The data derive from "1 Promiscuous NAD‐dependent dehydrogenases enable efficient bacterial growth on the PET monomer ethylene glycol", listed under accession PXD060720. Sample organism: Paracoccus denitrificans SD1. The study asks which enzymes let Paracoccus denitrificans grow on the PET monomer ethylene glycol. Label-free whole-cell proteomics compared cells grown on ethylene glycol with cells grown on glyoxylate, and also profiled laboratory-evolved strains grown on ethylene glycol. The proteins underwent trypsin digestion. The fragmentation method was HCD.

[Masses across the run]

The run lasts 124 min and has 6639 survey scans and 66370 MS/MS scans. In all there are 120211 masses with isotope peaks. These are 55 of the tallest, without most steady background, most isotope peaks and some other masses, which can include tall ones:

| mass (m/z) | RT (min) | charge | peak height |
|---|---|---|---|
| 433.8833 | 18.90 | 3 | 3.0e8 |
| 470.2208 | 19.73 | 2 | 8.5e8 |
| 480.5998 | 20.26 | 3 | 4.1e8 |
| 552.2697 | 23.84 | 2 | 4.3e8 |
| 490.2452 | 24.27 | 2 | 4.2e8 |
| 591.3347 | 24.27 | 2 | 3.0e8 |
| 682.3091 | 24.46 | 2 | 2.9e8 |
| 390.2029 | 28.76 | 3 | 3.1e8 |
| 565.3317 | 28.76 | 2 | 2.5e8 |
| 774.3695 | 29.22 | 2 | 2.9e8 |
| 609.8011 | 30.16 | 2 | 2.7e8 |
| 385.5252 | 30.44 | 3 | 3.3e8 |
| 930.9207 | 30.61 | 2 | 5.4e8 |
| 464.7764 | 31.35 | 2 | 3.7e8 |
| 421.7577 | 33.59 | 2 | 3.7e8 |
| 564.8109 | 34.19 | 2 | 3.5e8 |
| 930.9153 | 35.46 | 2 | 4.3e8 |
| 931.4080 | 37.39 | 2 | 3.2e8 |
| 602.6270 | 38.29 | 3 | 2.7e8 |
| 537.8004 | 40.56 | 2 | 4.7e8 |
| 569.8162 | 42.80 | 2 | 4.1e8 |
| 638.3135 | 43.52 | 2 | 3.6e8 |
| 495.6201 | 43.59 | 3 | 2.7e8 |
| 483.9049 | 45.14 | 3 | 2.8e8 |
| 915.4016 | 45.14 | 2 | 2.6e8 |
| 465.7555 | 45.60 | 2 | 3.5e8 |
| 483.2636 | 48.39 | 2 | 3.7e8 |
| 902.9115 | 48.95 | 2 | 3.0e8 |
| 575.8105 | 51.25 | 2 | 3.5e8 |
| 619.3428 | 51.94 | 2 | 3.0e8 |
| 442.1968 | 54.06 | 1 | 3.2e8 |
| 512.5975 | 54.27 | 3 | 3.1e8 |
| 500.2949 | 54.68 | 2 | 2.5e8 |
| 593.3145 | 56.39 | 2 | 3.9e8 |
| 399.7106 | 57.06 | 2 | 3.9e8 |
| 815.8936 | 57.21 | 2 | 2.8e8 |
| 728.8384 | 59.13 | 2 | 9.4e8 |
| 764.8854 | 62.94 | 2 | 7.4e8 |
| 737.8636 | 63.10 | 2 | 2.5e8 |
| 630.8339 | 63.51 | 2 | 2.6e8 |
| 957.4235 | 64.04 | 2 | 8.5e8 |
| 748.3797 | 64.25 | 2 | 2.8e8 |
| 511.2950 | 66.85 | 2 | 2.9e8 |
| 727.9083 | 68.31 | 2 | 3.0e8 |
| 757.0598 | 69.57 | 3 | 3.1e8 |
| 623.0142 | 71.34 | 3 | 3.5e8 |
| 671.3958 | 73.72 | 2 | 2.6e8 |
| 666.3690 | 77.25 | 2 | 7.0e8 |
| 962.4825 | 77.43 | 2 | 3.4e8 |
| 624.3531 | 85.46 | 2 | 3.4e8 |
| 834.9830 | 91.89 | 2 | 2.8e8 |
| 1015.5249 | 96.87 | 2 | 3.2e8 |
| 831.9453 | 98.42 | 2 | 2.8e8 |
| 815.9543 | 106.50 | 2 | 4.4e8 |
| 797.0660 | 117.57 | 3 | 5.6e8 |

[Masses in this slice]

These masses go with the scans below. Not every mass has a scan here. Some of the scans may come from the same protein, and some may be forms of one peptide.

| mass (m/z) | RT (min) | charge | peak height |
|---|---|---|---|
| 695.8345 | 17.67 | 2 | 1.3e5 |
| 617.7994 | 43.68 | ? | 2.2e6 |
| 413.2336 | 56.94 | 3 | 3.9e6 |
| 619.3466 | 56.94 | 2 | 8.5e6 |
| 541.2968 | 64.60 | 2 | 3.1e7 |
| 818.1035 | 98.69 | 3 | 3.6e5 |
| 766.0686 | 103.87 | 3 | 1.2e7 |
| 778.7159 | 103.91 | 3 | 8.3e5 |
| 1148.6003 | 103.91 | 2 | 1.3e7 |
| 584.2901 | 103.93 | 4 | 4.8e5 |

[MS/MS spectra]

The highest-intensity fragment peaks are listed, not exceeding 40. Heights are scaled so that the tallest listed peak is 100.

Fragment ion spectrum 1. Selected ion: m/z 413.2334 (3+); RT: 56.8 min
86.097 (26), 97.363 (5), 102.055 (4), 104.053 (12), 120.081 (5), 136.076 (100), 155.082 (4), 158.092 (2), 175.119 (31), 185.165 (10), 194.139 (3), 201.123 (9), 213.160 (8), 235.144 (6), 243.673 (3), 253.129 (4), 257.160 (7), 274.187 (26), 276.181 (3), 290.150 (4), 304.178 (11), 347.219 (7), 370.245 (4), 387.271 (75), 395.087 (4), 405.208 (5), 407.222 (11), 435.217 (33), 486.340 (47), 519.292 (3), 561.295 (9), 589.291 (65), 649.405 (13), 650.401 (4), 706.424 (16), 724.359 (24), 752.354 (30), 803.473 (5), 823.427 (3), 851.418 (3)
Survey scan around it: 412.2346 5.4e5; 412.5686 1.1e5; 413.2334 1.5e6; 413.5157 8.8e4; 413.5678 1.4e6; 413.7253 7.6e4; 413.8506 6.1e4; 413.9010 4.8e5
Peptide matches: {"RFMPGYVLVR": "99%"}
From: Transcription termination/antitermination protein NusG (nusG, A1B010)
Annotated peaks: 86.097: imm(L/I), 104.053: imm(M), 120.081: imm(F), 136.076: imm(Y), 155.082: int PG, 158.092: y1-NH3, 175.119: y1, 185.165: int VL-CO, 194.139: y3 2+, 213.160: int VL, 243.673: y4 2+, 257.160: y2-NH3, 274.187: y2, 276.181: a2, 304.178: b2, 370.245: y3-NH3, 387.271: y3, 407.222: a3, 435.217: b3, 486.340: y4, 561.295: a5, 589.291: b5, 649.405: y5, 706.424: y6, 724.359: a6, 752.354: b6, 803.473: y7, 823.427: a7, 851.418: b7

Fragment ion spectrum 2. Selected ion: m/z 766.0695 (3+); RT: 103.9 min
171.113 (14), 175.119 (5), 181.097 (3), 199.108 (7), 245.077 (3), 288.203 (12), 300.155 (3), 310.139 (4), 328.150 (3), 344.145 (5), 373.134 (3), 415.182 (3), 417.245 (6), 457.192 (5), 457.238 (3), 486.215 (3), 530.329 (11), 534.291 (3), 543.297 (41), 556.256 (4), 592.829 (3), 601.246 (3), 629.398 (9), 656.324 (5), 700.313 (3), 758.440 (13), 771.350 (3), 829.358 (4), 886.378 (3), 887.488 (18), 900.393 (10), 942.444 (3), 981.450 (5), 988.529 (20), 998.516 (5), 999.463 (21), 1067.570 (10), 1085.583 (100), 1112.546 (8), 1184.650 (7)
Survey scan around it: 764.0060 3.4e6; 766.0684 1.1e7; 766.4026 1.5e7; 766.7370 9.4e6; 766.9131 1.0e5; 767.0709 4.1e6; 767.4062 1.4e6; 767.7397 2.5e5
Peptide matches: {"GIEDQIDEVLVPTEEVIEIR": "99%"}
From: Transcription termination/antitermination protein NusG (nusG, A1B010)
Annotated peaks: 171.113: b2, 175.119: y1, 181.097: int PT-H2O, 199.108: int PT, 245.077: int ED, 288.203: y2, 300.155: b3, 310.139: int PTE-H2O, 328.150: int PTE, 344.145: int DEV, 373.134: int EDQ, 415.182: b4, 417.245: y3, 457.192: int PTEE, 530.329: y4, 534.291: y9-H2O 2+, 543.297: y9 2+, 592.829: y10 2+, 629.398: y5, 656.324: b6, 758.440: y6, 771.350: b7, 887.488: y7, 900.393: b8, 981.450: b9-H2O, 988.529: y8, 999.463: b9, 1067.570: y9-H2O, 1085.583: y9, 1112.546: b10, 1184.650: y10

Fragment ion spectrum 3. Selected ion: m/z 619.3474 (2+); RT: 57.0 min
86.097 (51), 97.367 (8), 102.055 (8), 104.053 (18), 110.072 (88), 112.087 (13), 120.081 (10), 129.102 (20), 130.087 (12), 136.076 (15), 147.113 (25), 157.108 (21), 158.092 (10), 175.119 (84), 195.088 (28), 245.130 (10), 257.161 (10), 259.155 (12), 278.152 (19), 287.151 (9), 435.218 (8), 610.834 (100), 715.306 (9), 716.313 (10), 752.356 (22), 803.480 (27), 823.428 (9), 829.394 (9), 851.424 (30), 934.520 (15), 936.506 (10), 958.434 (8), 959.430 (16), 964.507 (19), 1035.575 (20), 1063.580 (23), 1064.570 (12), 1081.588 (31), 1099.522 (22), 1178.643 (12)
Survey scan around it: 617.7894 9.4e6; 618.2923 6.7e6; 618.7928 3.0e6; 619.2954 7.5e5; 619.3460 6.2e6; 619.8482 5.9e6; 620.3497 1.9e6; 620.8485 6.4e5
Same neutral mass as scan 1, in a different charge state and at about the same time. The peaks in common include that scan's b3, b6, b7, y1 and y7.
Peptide matches: {"RFMPGYVLVR": "99%"}
From: Transcription termination/antitermination protein NusG (nusG, A1B010)
Annotated peaks: 86.097: imm(L/I), 104.053: imm(M), 112.087: imm(R-NH3), 120.081: imm(F), 136.076: imm(Y), 157.108: y1-H2O, 158.092: y1-NH3, 175.119: y1, 257.161: y2-NH3, 287.151: b2-NH3, 435.218: b3, 610.834: precursor-NH3 2+, 752.356: b6, 803.480: y7, 823.428: a7, 851.424: b7, 934.520: y8, 964.507: b8, 1063.580: b9, 1064.570: y9-NH3, 1081.588: y9

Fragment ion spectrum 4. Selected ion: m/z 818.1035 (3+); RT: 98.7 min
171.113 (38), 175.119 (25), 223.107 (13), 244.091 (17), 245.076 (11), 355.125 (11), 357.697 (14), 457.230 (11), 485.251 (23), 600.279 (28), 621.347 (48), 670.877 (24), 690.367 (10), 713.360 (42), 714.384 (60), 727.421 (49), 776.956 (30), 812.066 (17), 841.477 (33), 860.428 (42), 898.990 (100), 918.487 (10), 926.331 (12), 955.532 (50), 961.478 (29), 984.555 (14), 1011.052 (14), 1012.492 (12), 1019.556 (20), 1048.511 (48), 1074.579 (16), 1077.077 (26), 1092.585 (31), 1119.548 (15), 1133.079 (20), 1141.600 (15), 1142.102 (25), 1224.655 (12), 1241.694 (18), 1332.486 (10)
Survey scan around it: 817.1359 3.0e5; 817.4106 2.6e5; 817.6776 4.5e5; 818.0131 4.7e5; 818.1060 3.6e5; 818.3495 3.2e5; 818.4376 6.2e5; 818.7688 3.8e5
Relative to scan 2, this peptide measures about 156.10 Da heavier. Shared peaks include that scan's b2 and y1. Shifted by that mass, divided by the ion's charge: that scan's y9 to 1241.694 (y10 here), y9 2+ to 621.347 (y10 2+ here), y10 2+ to 670.877 (y11 2+ here).
Peptide matches: {"GIEDQIDEVLVPTEEVIEIRR": "99%"}
From: Transcription termination/antitermination protein NusG (nusG, A1B010)
Annotated peaks: 171.113: b2, 175.119: y1, 244.091: int DQ, 245.076: int ED, 457.230: int IDEV, 621.347: y10 2+, 670.877: y11 2+, 727.421: y12 2+, 776.956: y13 2+, 841.477: y14 2+, 898.990: y15 2+, 955.532: y16 2+, 1011.052: y17-NH3 2+, 1019.556: y17 2+, 1077.077: y18 2+, 1133.079: y19-NH3 2+, 1141.600: y19 2+, 1142.102: y19 2+ 13C, 1224.655: y10-NH3, 1241.694: y10

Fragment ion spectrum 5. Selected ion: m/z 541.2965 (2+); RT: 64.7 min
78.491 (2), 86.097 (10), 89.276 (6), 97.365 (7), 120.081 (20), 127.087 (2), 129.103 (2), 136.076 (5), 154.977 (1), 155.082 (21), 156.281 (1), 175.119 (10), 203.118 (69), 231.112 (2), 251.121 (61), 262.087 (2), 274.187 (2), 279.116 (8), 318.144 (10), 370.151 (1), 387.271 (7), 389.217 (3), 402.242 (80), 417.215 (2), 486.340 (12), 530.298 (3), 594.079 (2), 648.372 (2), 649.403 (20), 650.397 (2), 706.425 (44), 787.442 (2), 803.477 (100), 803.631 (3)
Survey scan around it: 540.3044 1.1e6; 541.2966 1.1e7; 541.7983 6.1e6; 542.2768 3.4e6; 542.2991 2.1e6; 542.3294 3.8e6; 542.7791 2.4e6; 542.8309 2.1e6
Relative to scan 1, the neutral mass is about 156.10 Da lighter. Recurring here: that scan's y1, y2, y3, y4, y5, y6 and y7. Moved by the same mass: that scan's b3 to 279.116 (b2 here).
Peptide matches: {"FMPGYVLVR": "99%"}
From: Transcription termination/antitermination protein NusG (nusG, A1B010)
Annotated peaks: 86.097: imm(L/I), 120.081: imm(F), 127.087: int PG-CO, 136.076: imm(Y), 155.082: int PG, 175.119: y1, 251.121: a2, 274.187: y2, 279.116: b2, 318.144: int PGY, 387.271: y3, 402.242: y7 2+, 417.215: int PGYV, 486.340: y4, 530.298: int PGYVL, 649.403: y5, 706.425: y6, 803.477: y7

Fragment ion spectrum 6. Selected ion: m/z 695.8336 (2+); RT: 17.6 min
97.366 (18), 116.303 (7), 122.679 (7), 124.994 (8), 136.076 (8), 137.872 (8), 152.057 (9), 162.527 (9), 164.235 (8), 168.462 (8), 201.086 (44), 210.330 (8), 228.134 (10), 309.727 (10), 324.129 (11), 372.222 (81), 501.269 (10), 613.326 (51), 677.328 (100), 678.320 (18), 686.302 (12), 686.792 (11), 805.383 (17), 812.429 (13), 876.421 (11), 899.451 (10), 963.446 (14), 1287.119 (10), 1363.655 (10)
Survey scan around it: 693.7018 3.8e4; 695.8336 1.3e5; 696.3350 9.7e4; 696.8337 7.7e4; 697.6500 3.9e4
Peptide matches: unassigned

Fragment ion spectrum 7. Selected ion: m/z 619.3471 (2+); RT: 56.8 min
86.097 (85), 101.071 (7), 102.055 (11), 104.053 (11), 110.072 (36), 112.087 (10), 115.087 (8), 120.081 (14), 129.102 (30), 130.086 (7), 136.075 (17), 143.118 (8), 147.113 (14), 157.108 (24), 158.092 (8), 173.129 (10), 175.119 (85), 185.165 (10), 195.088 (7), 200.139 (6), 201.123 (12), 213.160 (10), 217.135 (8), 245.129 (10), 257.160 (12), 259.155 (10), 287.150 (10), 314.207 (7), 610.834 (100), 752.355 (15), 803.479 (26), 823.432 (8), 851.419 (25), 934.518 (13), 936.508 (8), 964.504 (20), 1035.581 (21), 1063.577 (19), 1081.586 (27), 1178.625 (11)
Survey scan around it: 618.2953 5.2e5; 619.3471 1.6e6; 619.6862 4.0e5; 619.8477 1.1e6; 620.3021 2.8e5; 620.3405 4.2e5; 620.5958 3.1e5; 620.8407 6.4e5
The same precursor as scan 3 and at about the same time. Recurring here: scan 3's b6, b7, b8, b9, y1, y7, y8 and y9.
Peptide matches: {"RFMPGYVLVR": "99%"}
From: Transcription termination/antitermination protein NusG (nusG, A1B010)
Annotated peaks: 86.097: imm(L/I), 104.053: imm(M), 112.087: imm(R-NH3), 120.081: imm(F), 136.075: imm(Y), 157.108: y1-H2O, 158.092: y1-NH3, 175.119: y1, 185.165: int VL-CO, 213.160: int VL, 257.160: y2-NH3, 287.150: b2-NH3, 610.834: precursor-NH3 2+, 752.355: b6, 803.479: y7, 823.432: a7, 851.419: b7, 934.518: y8, 936.508: a8, 964.504: b8, 1035.581: a9, 1063.577: b9, 1081.586: y9

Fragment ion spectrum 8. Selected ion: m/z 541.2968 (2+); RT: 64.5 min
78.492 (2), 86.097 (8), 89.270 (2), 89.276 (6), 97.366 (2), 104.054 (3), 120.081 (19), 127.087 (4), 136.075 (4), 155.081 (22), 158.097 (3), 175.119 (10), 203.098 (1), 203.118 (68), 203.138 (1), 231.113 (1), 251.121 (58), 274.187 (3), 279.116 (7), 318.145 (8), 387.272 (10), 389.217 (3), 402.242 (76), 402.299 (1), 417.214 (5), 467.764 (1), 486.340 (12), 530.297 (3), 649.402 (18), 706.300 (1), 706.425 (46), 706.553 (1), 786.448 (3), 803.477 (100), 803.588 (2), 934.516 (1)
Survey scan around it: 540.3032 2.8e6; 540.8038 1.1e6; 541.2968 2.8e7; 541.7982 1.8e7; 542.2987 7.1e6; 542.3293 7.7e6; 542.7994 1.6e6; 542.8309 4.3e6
The same precursor as scan 5 and at about the same time. The peaks in common include scan 5's y1, y2, y3, y4, y5, y6, y7 and y7 2+.
Peptide matches: {"FMPGYVLVR": "99%"}
From: Transcription termination/antitermination protein NusG (nusG, A1B010)
Annotated peaks: 86.097: imm(L/I), 104.054: imm(M), 120.081: imm(F), 127.087: int PG-CO, 136.075: imm(Y), 155.081: int PG, 175.119: y1, 251.121: a2, 274.187: y2, 279.116: b2, 318.145: int PGY, 387.272: y3, 402.242: y7 2+, 417.214: int PGYV, 467.764: y8 2+, 486.340: y4, 530.297: int PGYVL, 649.402: y5, 706.425: y6, 786.448: y7-NH3, 803.477: y7, 934.516: y8

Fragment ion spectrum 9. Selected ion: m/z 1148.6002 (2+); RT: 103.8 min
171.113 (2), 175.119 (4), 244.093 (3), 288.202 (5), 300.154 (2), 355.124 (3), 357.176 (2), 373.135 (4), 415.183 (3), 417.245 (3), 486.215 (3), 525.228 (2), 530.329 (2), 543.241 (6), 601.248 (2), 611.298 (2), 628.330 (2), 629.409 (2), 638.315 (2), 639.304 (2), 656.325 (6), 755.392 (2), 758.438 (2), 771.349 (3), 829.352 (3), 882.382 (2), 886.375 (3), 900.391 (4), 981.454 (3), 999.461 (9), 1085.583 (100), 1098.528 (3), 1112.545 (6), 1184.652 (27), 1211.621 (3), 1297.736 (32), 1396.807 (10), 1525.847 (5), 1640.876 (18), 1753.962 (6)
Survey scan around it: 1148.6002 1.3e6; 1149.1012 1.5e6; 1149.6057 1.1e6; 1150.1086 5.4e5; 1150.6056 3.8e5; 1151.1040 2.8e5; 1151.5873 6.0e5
Same neutral mass as scan 2, in a different charge state and at about the same time. Shared peaks include that scan's b10, y1, y2, y3, y4, y6, y9 and y10.
Peptide matches: {"GIEDQIDEVLVPTEEVIEIR": "99%"}
From: Transcription termination/antitermination protein NusG (nusG, A1B010)
Annotated peaks: 171.113: b2, 175.119: y1, 244.093: int DQ, 288.202: y2, 300.154: b3, 355.124: int EDQ-H2O, 357.176: int DQI, 373.135: int EDQ, 415.183: b4, 417.245: y3, 486.215: int IEDQ, 525.228: b5-H2O, 530.329: y4, 543.241: b5, 628.330: a6, 638.315: b6-H2O, 639.304: b6-NH3, 656.325: b6, 758.438: y6, 771.349: b7, 882.382: b8-H2O, 900.391: b8, 981.454: b9-H2O, 999.461: b9, 1085.583: y9, 1112.545: b10, 1184.652: y10, 1211.621: b11, 1297.736: y11, 1396.807: y12, 1525.847: y13, 1640.876: y14, 1753.962: y15

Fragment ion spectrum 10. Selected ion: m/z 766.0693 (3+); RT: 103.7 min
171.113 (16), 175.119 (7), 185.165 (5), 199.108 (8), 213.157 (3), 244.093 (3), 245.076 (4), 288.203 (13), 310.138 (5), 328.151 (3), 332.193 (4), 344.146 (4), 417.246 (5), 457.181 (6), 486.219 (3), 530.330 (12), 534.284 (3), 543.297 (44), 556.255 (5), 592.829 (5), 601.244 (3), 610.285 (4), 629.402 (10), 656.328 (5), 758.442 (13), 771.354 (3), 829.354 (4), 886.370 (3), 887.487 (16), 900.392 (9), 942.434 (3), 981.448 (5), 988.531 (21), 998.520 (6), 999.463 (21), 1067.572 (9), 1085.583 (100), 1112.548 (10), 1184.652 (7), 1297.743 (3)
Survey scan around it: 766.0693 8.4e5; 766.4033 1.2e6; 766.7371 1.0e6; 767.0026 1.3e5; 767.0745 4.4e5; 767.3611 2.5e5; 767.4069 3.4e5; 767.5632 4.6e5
The same neutral mass as scan 9, at another charge and at about the same time. Shared peaks include that scan's y1, y2, y3, y4, y6, y9, y10 and y11.
Peptide matches: {"GIEDQIDEVLVPTEEVIEIR": "99%"}
From: Transcription termination/antitermination protein NusG (nusG, A1B010)
Annotated peaks: 171.113: b2, 175.119: y1, 199.108: int PT, 244.093: int DQ, 245.076: int ED, 288.203: y2, 310.138: int PTE-H2O, 328.151: int PTE, 344.146: int DEV, 417.246: y3, 486.219: int IEDQ, 530.330: y4, 543.297: y9 2+, 592.829: y10 2+, 629.402: y5, 656.328: b6, 758.442: y6, 771.354: b7, 887.487: y7, 900.392: b8, 981.448: b9-H2O, 988.531: y8, 999.463: b9, 1067.572: y9-H2O, 1085.583: y9, 1112.548: b10, 1184.652: y10, 1297.743: y11

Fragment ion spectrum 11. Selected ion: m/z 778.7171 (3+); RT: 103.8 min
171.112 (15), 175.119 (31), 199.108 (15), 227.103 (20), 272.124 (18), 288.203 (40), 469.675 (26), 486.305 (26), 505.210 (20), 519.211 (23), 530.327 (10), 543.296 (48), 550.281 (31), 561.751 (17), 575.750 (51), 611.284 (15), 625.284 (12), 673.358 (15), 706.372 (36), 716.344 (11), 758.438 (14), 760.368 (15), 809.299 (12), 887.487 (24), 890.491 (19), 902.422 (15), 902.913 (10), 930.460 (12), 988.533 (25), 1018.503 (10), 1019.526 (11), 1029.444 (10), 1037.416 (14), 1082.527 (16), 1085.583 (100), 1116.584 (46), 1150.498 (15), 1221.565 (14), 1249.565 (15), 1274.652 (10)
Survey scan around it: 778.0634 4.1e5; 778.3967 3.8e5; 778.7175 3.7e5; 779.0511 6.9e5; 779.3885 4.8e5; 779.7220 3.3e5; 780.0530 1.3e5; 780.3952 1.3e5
Against scan 2, the neutral mass is about 37.94 Da heavier. Recurring here: scan 2's y1, y2, y4, y6, y7, y8, y9 and y9 2+. Shifted by that mass: that scan's b7 to 809.299, b9 to 1037.416, b10 to 1150.498.
Peptide matches: {"GIEDQIDEVLVPTEEVIEIR with a calcium ion in place of two protons (+37.947 Da) (unlocalised)": "90%"}
From: Transcription termination/antitermination protein NusG (nusG, A1B010)
Annotated peaks: 171.112: b2, 175.119: y1, 199.108: int PT, 288.203: y2, 530.327: y4, 543.296: y9 2+, 758.438: y6, 809.299: b7, 887.487: y7, 988.533: y8, 1037.416: b9, 1082.527: y18 2+, 1085.583: y9, 1150.498: b10, 1221.565: a11, 1249.565: b11

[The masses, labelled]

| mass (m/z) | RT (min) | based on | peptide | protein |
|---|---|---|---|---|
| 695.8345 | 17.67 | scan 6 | unknown | - |
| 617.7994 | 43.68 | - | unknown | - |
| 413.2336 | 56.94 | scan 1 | RFMPGYVLVR | nusG |
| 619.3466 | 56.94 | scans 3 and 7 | RFMPGYVLVR | nusG |
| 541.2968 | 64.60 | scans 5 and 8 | FMPGYVLVR | nusG |
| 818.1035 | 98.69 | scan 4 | GIEDQIDEVLVPTEEVIEIRR | nusG |
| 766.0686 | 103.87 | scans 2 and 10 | GIEDQIDEVLVPTEEVIEIR | nusG |
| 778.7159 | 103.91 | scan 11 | GIEDQIDEVLVPTEEVIEIR with a calcium ion in place of two protons (+37.947 Da) (unlocalised) | nusG |
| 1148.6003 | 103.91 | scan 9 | GIEDQIDEVLVPTEEVIEIR | nusG |
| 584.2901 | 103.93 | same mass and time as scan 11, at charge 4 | GIEDQIDEVLVPTEEVIEIR + a calcium ion in place of two protons (+37.947 Da) (site open) | nusG |

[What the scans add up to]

- Scans 1, 2, 3, 4, 5, 7, 8, 9, 10 and 11: 4 peptides of Transcription termination/antitermination protein NusG (nusG, A1B010). These scans cover residues 30-50 and 59-68 of its 179 residues.